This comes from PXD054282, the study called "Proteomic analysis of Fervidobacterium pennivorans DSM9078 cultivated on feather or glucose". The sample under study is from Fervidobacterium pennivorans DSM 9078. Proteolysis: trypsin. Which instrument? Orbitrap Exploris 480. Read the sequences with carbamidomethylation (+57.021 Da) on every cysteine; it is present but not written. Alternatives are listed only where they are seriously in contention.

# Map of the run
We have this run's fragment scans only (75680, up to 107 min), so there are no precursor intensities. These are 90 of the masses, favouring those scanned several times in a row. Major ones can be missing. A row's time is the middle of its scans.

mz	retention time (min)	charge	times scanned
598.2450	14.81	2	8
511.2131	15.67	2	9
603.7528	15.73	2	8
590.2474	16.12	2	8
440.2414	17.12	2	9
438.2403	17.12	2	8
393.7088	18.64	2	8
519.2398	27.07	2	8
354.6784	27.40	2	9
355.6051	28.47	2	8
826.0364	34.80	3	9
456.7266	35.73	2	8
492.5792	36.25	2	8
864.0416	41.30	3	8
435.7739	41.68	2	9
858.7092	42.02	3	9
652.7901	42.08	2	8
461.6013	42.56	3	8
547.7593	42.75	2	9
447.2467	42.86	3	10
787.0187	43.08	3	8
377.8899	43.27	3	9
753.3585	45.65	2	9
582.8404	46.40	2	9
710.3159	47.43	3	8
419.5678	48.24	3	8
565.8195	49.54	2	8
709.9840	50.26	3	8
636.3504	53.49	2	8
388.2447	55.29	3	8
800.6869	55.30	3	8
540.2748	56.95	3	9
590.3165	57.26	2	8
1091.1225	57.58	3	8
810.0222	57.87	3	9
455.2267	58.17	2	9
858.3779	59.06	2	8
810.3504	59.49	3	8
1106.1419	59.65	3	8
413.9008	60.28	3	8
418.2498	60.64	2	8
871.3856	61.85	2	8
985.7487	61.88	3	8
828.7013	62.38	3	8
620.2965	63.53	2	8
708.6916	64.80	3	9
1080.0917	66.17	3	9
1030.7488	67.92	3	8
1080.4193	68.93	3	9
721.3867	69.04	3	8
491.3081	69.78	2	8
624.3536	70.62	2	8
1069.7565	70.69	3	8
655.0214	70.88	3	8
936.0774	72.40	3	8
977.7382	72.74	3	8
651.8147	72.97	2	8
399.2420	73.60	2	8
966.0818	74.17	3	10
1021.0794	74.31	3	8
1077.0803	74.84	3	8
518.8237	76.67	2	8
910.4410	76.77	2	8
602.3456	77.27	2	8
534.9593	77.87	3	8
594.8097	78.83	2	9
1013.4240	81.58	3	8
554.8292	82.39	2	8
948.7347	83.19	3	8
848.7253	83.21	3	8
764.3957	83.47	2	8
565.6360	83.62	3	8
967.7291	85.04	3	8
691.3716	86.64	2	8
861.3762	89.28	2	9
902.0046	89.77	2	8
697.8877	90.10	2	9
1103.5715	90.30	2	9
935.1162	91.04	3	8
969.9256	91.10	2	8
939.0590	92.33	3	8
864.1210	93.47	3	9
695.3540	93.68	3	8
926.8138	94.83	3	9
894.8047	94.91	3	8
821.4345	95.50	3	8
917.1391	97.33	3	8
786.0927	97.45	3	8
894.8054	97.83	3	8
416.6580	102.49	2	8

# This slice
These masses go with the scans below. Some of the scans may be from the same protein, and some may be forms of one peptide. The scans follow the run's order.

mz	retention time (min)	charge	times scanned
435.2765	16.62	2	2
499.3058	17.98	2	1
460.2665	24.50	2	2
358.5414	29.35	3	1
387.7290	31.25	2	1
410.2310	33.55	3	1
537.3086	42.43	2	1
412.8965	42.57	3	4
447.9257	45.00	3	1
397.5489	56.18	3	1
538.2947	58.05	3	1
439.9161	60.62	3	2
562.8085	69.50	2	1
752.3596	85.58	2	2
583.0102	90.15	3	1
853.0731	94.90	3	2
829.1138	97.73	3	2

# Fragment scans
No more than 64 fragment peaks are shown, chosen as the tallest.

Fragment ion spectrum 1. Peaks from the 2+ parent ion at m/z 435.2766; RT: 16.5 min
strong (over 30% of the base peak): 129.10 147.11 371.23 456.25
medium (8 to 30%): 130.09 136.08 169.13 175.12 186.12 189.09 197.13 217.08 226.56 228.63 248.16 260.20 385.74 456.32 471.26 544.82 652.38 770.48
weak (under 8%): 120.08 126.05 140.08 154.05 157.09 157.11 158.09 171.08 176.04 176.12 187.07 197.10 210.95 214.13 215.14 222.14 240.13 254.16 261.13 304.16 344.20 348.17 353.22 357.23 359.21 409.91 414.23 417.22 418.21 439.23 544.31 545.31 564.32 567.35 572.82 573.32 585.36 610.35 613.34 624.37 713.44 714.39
Assignment: VGKEPVLK, very strong, 99%
Protein: ABC-type dipeptide/oligopeptide/nickel transport system, permease component (Ferpe_0613, H9UB50)
Ions assigned: 129.10 = a(2) | 130.09 = y(1)-NH3 | 147.11 = y(1) | 157.09 = b(2) | 260.20 = y(2) | 353.22 = b(7)-H2O²⁺ | 357.23 = y(6)²⁺ | 385.74 = y(7)²⁺ | 414.23 = b(4) | 456.32 = y(4) | 567.35 = y(5)-H2O | 585.36 = y(5) | 610.35 = b(6) | 770.48 = y(7)

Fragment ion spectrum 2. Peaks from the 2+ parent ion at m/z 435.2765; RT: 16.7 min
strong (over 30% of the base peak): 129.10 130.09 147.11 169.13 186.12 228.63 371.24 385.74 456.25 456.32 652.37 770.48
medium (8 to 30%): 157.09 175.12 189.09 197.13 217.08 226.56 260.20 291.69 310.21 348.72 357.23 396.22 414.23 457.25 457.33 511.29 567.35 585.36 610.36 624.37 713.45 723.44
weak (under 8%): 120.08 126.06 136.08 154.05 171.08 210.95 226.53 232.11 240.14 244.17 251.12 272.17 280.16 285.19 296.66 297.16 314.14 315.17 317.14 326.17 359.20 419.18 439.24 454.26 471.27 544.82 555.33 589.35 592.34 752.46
Same precursor as scan 1 and at about the same time. Shared peaks include that scan's b(6), y(1), y(2), y(4), y(5), y(6)²⁺, y(7) and y(7)²⁺.
Assignment: VGKEPVLK, very strong, 99%
Protein: ABC-type dipeptide/oligopeptide/nickel transport system, permease component (Ferpe_0613, H9UB50)
Ions assigned: 129.10 = a(2) | 130.09 = y(1)-NH3 | 147.11 = y(1) | 157.09 = b(2) | 169.13 = internal PV-CO | 186.12 = internal GK | 197.13 = internal PV | 260.20 = y(2) | 285.19 = b(3) | 297.16 = internal GKE-H2O | 310.21 = internal PVL | 315.17 = internal GKE | 326.17 = internal EPV | 348.72 = y(6)-NH3²⁺ | 357.23 = y(6)²⁺ | 385.74 = y(7)²⁺ | 396.22 = b(4)-H2O | 414.23 = b(4) | 454.26 = internal KEPV | 456.32 = y(4) | 511.29 = b(5) | 567.35 = y(5)-H2O | 585.36 = y(5) | 592.34 = b(6)-H2O | 610.36 = b(6) | 713.45 = y(6) | 723.44 = b(7) | 752.46 = y(7)-H2O | 770.48 = y(7)

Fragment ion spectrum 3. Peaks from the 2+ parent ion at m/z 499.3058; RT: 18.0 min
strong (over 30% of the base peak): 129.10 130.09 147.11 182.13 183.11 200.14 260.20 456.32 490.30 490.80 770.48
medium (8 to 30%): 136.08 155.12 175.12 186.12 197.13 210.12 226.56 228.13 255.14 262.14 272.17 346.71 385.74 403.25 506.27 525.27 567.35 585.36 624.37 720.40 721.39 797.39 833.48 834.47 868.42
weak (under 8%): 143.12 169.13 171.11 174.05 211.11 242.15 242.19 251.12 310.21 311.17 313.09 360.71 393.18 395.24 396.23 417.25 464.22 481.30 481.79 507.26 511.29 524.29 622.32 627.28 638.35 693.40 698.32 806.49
Compared with scan 1, the neutral mass is about 128.06 Da heavier. Recurring here: that scan's y(1), y(2), y(4), y(5), y(7) and y(7)²⁺.
Assignment: QVGKEPVLK, very strong, 99%
Protein: ABC-type dipeptide/oligopeptide/nickel transport system, permease component (Ferpe_0613, H9UB50)
Ions assigned: 129.10 = y(1)-H2O | 130.09 = y(1)-NH3 | 147.11 = y(1) | 169.13 = internal PV-CO | 186.12 = internal GK | 197.13 = internal PV | 200.14 = a(2) | 210.12 = b(2)-H2O | 211.11 = b(2)-NH3 | 228.13 = b(2) | 242.19 = y(2)-H2O | 260.20 = y(2) | 310.21 = internal PVL | 311.17 = b(6)-H2O²⁺ | 360.71 = b(7)-H2O²⁺ | 385.74 = y(7)²⁺ | 395.24 = b(4)-H2O | 396.23 = b(4)-NH3 | 417.25 = b(8)-H2O²⁺ | 456.32 = y(4) | 490.30 = parent-H2O²⁺ | 490.80 = parent-NH3²⁺ | 524.29 = b(5)-H2O | 525.27 = b(5)-NH3 | 567.35 = y(5)-H2O | 585.36 = y(5) | 622.32 = b(6)-NH3 | 720.40 = b(7)-H2O | 721.39 = b(7)-NH3 | 770.48 = y(7) | 833.48 = b(8)-H2O | 834.47 = b(8)-NH3

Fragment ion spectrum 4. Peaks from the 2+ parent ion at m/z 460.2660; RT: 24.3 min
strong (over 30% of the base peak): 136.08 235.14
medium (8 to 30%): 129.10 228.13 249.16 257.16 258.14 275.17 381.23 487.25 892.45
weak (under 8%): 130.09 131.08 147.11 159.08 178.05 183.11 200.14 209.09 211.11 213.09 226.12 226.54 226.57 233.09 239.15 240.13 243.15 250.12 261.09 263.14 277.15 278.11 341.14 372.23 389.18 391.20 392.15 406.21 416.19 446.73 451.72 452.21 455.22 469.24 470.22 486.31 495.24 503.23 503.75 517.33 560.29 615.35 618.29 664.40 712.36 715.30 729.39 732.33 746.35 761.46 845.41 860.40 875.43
Assignment: SAPFKIEK, strong, 90%
Protein: Uncharacterized protein (Ferpe_0362, H9UAF9)
Ions assigned: 129.10 = y(1)-H2O | 130.09 = y(1)-NH3 | 131.08 = a(2) | 147.11 = y(1) | 159.08 = b(2) | 228.13 = a(3) | 258.14 = y(2)-H2O | 372.23 = y(6)-H2O²⁺ | 381.23 = y(6)²⁺ | 517.33 = y(4) | 664.40 = y(5) | 761.46 = y(6)
Probable second peptide in the scan: VYINYNKPDQK/3 at m/z 461.24, with 263.14 = b(2) | 275.17 = y(2) | 487.25 = y(4) | 615.35 = y(5) | 729.39 = y(6) | 892.45 = y(7)

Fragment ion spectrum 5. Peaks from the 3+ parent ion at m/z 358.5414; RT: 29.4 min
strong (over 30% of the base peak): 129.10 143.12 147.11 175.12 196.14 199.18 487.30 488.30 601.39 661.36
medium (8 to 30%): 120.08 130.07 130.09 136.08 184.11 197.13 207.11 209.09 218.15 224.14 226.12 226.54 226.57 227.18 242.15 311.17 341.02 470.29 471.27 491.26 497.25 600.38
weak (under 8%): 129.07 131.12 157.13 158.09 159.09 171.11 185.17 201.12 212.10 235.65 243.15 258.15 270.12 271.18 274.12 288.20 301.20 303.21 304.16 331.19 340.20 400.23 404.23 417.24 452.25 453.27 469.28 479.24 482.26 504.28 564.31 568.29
Assignment: GLNKPFIER, very strong, 99%
Protein: ABC-type dipeptide/oligopeptide/nickel transport system, permease component (Ferpe_0613, H9UB50)
Ions assigned: 120.08 = imm F | 143.12 = a(2) | 158.09 = y(1)-NH3 | 171.11 = b(2) | 175.12 = y(1) | 304.16 = y(2) | 331.19 = y(5)²⁺ | 417.24 = y(3) | 452.25 = y(7)²⁺ | 564.31 = y(4) | 661.36 = y(5)

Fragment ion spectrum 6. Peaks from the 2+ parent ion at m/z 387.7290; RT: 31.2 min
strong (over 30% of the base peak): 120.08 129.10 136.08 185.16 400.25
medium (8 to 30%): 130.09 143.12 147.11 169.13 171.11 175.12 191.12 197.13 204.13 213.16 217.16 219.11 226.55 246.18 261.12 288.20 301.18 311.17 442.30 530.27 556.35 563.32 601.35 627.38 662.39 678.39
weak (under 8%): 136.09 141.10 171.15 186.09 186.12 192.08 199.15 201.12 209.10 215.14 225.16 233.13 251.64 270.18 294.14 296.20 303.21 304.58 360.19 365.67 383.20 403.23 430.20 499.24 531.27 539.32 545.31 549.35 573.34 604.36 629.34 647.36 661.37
Assignment: FANPVVK, strong, 95%
Protein: ABC-type multidrug transport system, permease component (Ferpe_0959, H9UC26)
Ions assigned: 120.08 = imm F | 129.10 = y(1)-H2O | 130.09 = y(1)-NH3 | 147.11 = y(1) | 191.12 = a(2) | 219.11 = b(2) | 246.18 = y(2) | 296.20 = internal PVV | 311.17 = internal NPV | 442.30 = y(4) | 539.32 = y(5)-NH3 | 556.35 = y(5) | 627.38 = y(6)

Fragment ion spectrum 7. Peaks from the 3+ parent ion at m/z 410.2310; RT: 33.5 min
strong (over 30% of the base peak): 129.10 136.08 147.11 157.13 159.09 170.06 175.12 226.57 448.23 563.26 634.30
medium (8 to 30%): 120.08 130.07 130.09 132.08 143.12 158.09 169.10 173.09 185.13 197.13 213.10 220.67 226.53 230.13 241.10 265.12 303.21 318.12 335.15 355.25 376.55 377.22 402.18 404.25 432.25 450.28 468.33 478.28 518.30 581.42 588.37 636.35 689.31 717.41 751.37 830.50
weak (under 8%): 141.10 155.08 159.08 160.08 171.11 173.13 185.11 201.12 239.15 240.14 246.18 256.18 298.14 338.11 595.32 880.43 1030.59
Assignment: TPAELEALKEK, strong, 90%
Protein: ABC-type dipeptide/oligopeptide/nickel transport system, permease component (Ferpe_0613, H9UB50)
Ions assigned: 129.10 = y(1)-H2O | 130.09 = y(1)-NH3 | 147.11 = y(1) | 171.11 = a(2) | 376.55 = y(10)³⁺ | 404.25 = y(3) | 588.37 = y(5) | 717.41 = y(6) | 830.50 = y(7)

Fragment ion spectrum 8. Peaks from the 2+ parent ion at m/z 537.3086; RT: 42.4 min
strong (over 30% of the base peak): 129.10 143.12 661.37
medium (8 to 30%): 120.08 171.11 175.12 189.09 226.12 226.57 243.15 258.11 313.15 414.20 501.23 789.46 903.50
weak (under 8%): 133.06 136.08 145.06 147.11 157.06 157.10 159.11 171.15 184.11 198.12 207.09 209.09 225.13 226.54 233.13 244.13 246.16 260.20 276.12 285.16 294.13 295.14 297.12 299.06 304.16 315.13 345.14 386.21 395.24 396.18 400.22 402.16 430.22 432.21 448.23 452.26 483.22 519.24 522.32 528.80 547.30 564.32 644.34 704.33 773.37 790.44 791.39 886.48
Same neutral mass as scan 5, in a different charge state, but 13 min later. Recurring here: that scan's b(2), y(1), y(2), y(4), y(5) and y(7)²⁺.
Assignment: GLNKPFIER, very strong, 99%
Protein: ABC-type dipeptide/oligopeptide/nickel transport system, permease component (Ferpe_0613, H9UB50)
Ions assigned: 120.08 = imm F | 143.12 = a(2) | 171.11 = b(2) | 175.12 = y(1) | 198.12 = b(4)-H2O²⁺ | 243.15 = internal NK | 285.16 = b(3) | 304.16 = y(2) | 395.24 = y(6)²⁺ | 400.22 = y(3)-NH3 | 452.26 = y(7)²⁺ | 528.80 = parent-NH3²⁺ | 547.30 = y(4)-NH3 | 564.32 = y(4) | 644.34 = y(5)-NH3 | 661.37 = y(5) | 789.46 = y(6) | 886.48 = y(7)-NH3 | 903.50 = y(7)

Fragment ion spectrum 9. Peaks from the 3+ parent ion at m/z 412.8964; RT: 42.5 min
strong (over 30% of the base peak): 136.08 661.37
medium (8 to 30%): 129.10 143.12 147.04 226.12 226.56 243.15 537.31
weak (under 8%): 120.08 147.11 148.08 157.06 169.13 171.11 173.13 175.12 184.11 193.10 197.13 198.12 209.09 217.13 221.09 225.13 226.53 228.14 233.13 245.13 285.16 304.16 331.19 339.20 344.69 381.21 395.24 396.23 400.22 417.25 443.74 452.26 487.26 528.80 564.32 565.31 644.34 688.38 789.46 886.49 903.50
Against scan 8, this peptide measures about 163.06 Da heavier. The peaks in common include that scan's y(1), y(2), y(4), y(5), y(6), y(6)²⁺, y(7) and y(7)²⁺.
Assignment: YGLNKPFIER, very strong, 99%
Protein: ABC-type dipeptide/oligopeptide/nickel transport system, permease component (Ferpe_0613, H9UB50)
Ions assigned: 120.08 = imm F | 136.08 = imm Y | 143.12 = internal GL-CO | 171.11 = internal GL | 175.12 = y(1) | 193.10 = a(2) | 217.13 = internal PF-CO | 221.09 = b(2) | 228.14 = internal LN | 243.15 = internal NK | 245.13 = internal PF | 285.16 = internal GLN | 304.16 = y(2) | 331.19 = y(5)²⁺ | 395.24 = y(6)²⁺ | 400.22 = y(3)-NH3 | 417.25 = y(3) | 443.74 = y(7)-NH3²⁺ | 452.26 = y(7)²⁺ | 528.80 = y(9)-NH3²⁺ | 537.31 = y(9)²⁺ | 564.32 = y(4) | 644.34 = y(5)-NH3 | 661.37 = y(5) | 789.46 = y(6) | 886.49 = y(7)-NH3 | 903.50 = y(7)

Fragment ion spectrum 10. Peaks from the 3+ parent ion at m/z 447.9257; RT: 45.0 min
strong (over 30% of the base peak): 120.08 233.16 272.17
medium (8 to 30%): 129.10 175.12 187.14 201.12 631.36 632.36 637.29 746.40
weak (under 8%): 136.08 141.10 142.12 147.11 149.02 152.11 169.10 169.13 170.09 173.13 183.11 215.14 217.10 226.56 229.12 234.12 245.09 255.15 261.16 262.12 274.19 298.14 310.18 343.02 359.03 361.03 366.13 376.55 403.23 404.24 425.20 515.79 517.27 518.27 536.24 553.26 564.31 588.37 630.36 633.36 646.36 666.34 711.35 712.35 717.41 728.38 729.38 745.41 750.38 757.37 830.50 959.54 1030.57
Compared with scan 7, the neutral mass is about 113.08 Da heavier. Shared peaks include scan 7's y(1), y(5), y(6), y(7) and y(10)³⁺.
Assignment: LTPAELEALKEK, strong, 90%
Protein: ABC-type dipeptide/oligopeptide/nickel transport system, permease component (Ferpe_0613, H9UB50)
Ions assigned: 129.10 = y(1)-H2O | 147.11 = y(1) | 187.14 = a(2) | 215.14 = b(2) | 376.55 = y(10)³⁺ | 515.79 = y(9)²⁺ | 564.31 = y(10)²⁺ | 588.37 = y(5) | 717.41 = y(6) | 830.50 = y(7) | 959.54 = y(8) | 1030.57 = y(9)

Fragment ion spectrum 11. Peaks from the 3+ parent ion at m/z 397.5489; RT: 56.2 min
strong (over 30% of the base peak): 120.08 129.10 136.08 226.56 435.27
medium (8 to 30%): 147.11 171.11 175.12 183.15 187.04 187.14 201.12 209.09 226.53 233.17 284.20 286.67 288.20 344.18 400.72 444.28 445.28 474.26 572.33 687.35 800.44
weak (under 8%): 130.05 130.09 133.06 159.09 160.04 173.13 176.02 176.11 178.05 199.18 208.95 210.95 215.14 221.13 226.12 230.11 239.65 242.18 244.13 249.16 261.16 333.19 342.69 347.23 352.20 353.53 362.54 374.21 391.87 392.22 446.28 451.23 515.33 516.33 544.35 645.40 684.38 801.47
Assignment: DKFLDHFIR, very strong, 99%
Protein: ABC-type dipeptide/oligopeptide/nickel transport system, permease component (Ferpe_0613, H9UB50)
Ions assigned: 120.08 = imm F | 175.12 = y(1) | 226.12 = b(2)-H2O | 244.13 = b(2) | 286.67 = y(4)²⁺ | 288.20 = y(2) | 344.18 = y(5)²⁺ | 391.87 = parent-NH3³⁺ | 400.72 = y(6)²⁺ | 435.27 = y(3) | 474.26 = y(7)²⁺ | 572.33 = y(4) | 687.35 = y(5) | 800.44 = y(6)

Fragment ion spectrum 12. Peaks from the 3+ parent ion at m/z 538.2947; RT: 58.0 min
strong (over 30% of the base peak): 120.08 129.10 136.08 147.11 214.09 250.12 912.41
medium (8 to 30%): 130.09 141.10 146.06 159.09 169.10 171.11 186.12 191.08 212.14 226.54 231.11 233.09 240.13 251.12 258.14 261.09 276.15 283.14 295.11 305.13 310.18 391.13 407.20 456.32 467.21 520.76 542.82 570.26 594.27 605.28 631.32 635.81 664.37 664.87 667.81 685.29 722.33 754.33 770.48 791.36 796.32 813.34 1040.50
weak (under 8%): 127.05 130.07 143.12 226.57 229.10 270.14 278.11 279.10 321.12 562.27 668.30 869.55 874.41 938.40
Relative to scan 3, this peptide measures about 615.27 Da heavier. Recurring here: scan 3's y(1), y(4) and y(7).
Assignment: GDLGWSQVGKEPVLK, strong, 90%
Protein: ABC-type dipeptide/oligopeptide/nickel transport system, permease component (Ferpe_0613, H9UB50)
Ions assigned: 129.10 = y(1)-H2O | 130.09 = y(1)-NH3 | 147.11 = y(1) | 159.09 = imm W | 258.14 = a(3) | 456.32 = y(4) | 542.82 = y(10)²⁺ | 664.37 = y(12)²⁺ | 664.87 = y(12)²⁺+i | 770.48 = y(7) | 869.55 = y(8)
Probable second peptide in the scan: NYFM[Oxidation]KVQDYMEK/3 at m/z 537.91, with 276.15 = y(2) | 278.11 = b(2) | 570.26 = y(4) | 685.29 = y(5) | 912.41 = y(7) | 1040.50 = y(8)

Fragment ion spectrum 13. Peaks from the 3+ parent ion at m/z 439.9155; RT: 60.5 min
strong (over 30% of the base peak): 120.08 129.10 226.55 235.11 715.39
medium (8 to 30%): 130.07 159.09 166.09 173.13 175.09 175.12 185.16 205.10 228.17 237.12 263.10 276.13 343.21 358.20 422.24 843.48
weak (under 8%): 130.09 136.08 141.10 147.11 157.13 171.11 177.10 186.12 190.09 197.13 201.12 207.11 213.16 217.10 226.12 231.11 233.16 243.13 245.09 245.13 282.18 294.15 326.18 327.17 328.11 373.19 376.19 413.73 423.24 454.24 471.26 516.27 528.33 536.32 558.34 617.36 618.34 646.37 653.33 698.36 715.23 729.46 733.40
Assignment: DFIVKPFQPAR, very strong, 99%
Protein: Response regulator with CheY-like receiver, AAA-type ATPase, and DNA-binding domains (Ferpe_0479, H9UAS5)
Ions assigned: 120.08 = imm F | 175.12 = y(1) | 185.16 = internal IV-CO | 213.16 = internal IV | 226.12 = internal QP | 228.17 = internal VK | 235.11 = a(2) | 245.09 = b(2)-H2O | 245.13 = internal PF | 263.10 = b(2) | 276.13 = internal FQ | 326.18 = y(3)-NH3 | 343.21 = y(3) | 358.20 = y(6)²⁺ | 373.19 = internal PFQ | 376.19 = b(3) | 413.73 = y(7)-NH3²⁺ | 422.24 = y(7)²⁺ | 454.24 = y(4)-NH3 | 471.26 = y(4) | 528.33 = y(9)²⁺ | 618.34 = y(5) | 698.36 = y(6)-NH3 | 715.39 = y(6) | 843.48 = y(7)

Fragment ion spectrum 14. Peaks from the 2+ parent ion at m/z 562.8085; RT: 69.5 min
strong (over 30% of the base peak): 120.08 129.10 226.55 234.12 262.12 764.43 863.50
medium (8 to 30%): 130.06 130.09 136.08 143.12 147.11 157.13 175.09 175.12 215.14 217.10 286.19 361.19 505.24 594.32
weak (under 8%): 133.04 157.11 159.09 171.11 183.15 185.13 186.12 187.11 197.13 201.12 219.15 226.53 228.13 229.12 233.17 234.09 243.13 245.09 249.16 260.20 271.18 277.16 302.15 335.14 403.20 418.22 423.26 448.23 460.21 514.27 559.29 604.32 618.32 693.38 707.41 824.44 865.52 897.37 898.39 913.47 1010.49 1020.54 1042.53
Assignment: NFVGLGNYIK, very strong, 99%
Protein: Permease component of ABC-type sugar transporter (Ferpe_1217, H9UCR2)
Ions assigned: 120.08 = imm F | 129.10 = y(1)-H2O | 130.09 = y(1)-NH3 | 136.08 = imm Y | 143.12 = internal GL-CO | 147.11 = y(1) | 171.11 = internal GL | 228.13 = internal GLG | 234.12 = a(2) | 245.09 = b(2)-NH3 | 249.16 = internal YI-CO | 260.20 = y(2) | 262.12 = b(2) | 277.16 = internal YI | 335.14 = internal GNY | 361.19 = b(3) | 423.26 = y(3) | 514.27 = b(5)-NH3 | 594.32 = y(5) | 707.41 = y(6) | 764.43 = y(7) | 863.50 = y(8)

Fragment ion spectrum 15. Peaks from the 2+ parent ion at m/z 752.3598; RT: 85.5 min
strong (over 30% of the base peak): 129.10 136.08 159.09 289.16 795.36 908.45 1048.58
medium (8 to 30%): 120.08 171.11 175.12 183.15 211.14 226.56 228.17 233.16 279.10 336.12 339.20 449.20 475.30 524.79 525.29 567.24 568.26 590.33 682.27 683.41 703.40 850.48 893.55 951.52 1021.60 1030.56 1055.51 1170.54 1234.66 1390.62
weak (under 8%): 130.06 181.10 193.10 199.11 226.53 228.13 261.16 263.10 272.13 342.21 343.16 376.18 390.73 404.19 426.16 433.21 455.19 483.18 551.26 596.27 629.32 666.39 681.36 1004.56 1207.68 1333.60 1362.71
Assignment: IGYDFIIDYDNR, very strong, 99%
Protein: Uncharacterized protein (Ferpe_0362, H9UAF9)
Ions assigned: 120.08 = imm F | 136.08 = imm Y | 171.11 = b(2) | 175.12 = y(1) | 272.13 = y(2)-NH3 | 289.16 = y(2) | 336.12 = internal GYD | 376.18 = internal DFI | 404.19 = y(3) | 426.16 = internal YDF | 449.20 = b(4) | 483.18 = internal GYDF | 567.24 = y(4) | 596.27 = b(5) | 682.27 = y(5) | 795.36 = y(6) | 908.45 = y(7) | 1055.51 = y(8) | 1170.54 = y(9) | 1333.60 = y(10) | 1390.62 = y(11)
Probable second peptide in the scan: VKIDVQPLQWPTFLDATKR/3 at m/z 752.42, with 228.17 = b(2) | 475.30 = y(4) | 590.33 = y(5) | 683.41 = b(6) | 703.40 = y(6) | 850.48 = y(7) | 951.52 = y(8) | 1021.60 = b(9) | 1048.58 = y(9) | 1207.68 = b(10) | 1234.66 = y(10) | 1362.71 = y(11)

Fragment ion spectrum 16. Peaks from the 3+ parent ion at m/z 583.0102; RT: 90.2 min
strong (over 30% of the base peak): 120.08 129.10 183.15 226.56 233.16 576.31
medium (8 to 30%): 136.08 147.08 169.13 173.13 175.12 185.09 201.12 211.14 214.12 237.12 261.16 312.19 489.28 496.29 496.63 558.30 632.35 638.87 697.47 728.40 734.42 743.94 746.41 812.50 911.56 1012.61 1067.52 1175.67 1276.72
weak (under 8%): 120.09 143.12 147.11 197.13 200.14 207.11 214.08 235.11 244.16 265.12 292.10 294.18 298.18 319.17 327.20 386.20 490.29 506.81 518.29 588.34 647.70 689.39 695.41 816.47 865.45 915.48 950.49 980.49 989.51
Assignment: FLPLTYTVDALRLPK, very strong, 99%
Protein: ABC-type multidrug transport system, permease component (Ferpe_0959, H9UC26)
Ions assigned: 120.08 = imm F | 129.10 = y(1)-H2O | 136.08 = imm Y | 147.11 = y(1) | 233.16 = a(2) | 244.16 = y(2) | 261.16 = b(2) | 294.18 = internal PLT-H2O | 312.19 = internal PLT | 496.29 = y(13)³⁺ | 496.63 = y(13)³⁺+i | 506.81 = y(9)²⁺ | 588.34 = y(10)²⁺ | 638.87 = y(11)²⁺ | 695.41 = y(12)²⁺ | 697.47 = y(6) | 743.94 = y(13)²⁺ | 812.50 = y(7) | 911.56 = y(8) | 1012.61 = y(9) | 1175.67 = y(10) | 1276.72 = y(11)

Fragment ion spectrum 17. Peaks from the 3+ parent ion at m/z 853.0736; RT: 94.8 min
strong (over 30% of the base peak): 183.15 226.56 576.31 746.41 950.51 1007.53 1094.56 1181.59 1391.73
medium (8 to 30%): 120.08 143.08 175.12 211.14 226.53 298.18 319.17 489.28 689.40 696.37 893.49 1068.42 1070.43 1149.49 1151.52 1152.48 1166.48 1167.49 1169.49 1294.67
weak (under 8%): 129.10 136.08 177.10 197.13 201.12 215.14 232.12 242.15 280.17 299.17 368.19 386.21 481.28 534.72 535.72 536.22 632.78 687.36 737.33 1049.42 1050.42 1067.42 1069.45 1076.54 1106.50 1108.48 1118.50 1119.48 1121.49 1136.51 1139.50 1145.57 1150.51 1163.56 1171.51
Assignment: no reliable match

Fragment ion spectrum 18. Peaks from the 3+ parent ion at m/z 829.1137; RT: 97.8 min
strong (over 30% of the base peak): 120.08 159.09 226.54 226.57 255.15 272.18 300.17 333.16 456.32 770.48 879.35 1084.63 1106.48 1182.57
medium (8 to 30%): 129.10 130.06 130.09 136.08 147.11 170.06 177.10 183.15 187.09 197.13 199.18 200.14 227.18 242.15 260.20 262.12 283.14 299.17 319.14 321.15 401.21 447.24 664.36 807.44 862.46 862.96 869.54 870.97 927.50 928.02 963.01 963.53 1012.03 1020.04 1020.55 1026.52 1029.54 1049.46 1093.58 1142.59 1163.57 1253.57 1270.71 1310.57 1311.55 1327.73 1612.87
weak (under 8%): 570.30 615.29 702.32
Against scan 12, this peptide measures about 872.46 Da heavier. Recurring here: scan 12's y(1), y(4), y(7), y(8) and y(12)²⁺.
Assignment: WLFNALQGDLGWSQVGKEPVLK, very strong, 99%
Protein: ABC-type dipeptide/oligopeptide/nickel transport system, permease component (Ferpe_0613, H9UB50)
Ions assigned: 120.08 = imm F | 129.10 = y(1)-H2O | 130.09 = y(1)-NH3 | 147.11 = y(1) | 159.09 = imm W | 197.13 = internal PV | 242.15 = internal LQ | 260.20 = y(2) | 262.12 = internal FN | 272.18 = a(2) | 299.17 = internal NAL | 300.17 = b(2) | 333.16 = internal FNA | 447.24 = b(3) | 456.32 = y(4) | 615.29 = b(5)-NH3 | 664.36 = y(12)²⁺ | 770.48 = y(7) | 862.46 = y(16)-NH3²⁺ | 869.54 = y(8) | 870.97 = y(16)²⁺ | 927.50 = y(17)²⁺ | 1020.04 = y(19)²⁺ | 1084.63 = y(10) | 1093.58 = y(20)²⁺ | 1270.71 = y(11) | 1327.73 = y(12) | 1612.87 = y(15)

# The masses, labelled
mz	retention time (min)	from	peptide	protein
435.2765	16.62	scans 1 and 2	VGKEPVLK	ABC-type dipeptide/oligopeptide/nickel transport system, permease component (H9UB50)
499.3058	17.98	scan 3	QVGKEPVLK	ABC-type dipeptide/oligopeptide/nickel transport system, permease component (H9UB50)
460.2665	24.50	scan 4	SAPFKIEK	Uncharacterized protein (H9UAF9)
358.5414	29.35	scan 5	GLNKPFIER	ABC-type dipeptide/oligopeptide/nickel transport system, permease component (H9UB50)
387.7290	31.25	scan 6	FANPVVK	ABC-type multidrug transport system, permease component (H9UC26)
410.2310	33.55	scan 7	TPAELEALKEK	ABC-type dipeptide/oligopeptide/nickel transport system, permease component (H9UB50)
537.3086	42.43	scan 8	GLNKPFIER	ABC-type dipeptide/oligopeptide/nickel transport system, permease component (H9UB50)
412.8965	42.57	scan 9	YGLNKPFIER	ABC-type dipeptide/oligopeptide/nickel transport system, permease component (H9UB50)
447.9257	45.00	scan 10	LTPAELEALKEK	ABC-type dipeptide/oligopeptide/nickel transport system, permease component (H9UB50)
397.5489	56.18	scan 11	DKFLDHFIR	ABC-type dipeptide/oligopeptide/nickel transport system, permease component (H9UB50)
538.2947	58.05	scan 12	GDLGWSQVGKEPVLK	ABC-type dipeptide/oligopeptide/nickel transport system, permease component (H9UB50)
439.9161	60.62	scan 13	DFIVKPFQPAR	Response regulator with CheY-like receiver, AAA-type ATPase, and DNA-binding domains (H9UAS5)
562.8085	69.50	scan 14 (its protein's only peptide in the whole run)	NFVGLGNYIK	Permease component of ABC-type sugar transporter (H9UCR2) (rests on one peptide)
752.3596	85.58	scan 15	IGYDFIIDYDNR	Uncharacterized protein (H9UAF9)
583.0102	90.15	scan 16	FLPLTYTVDALRLPK	ABC-type multidrug transport system, permease component (H9UC26)
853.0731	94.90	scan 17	unlabelled	-
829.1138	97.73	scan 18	WLFNALQGDLGWSQVGKEPVLK	ABC-type dipeptide/oligopeptide/nickel transport system, permease component (H9UB50)

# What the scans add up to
- Scans 1, 2, 3, 5, 7, 8, 9, 10, 11, 12 and 18: 9 peptides of ABC-type dipeptide/oligopeptide/nickel transport system, permease component (Ferpe_0613, H9UB50). These scans cover residues 48-69, 73-94 and 130-138 of its 345 residues.
- Scans 4 and 15: 2 peptides of Uncharacterized protein (Ferpe_0362, H9UAF9). These scans cover residues 45-64 of its 109 residues.
- Scans 6 and 16: 2 peptides of ABC-type multidrug transport system, permease component (Ferpe_0959, H9UC26). These scans cover residues 317-323 and 328-342 of its 378 residues.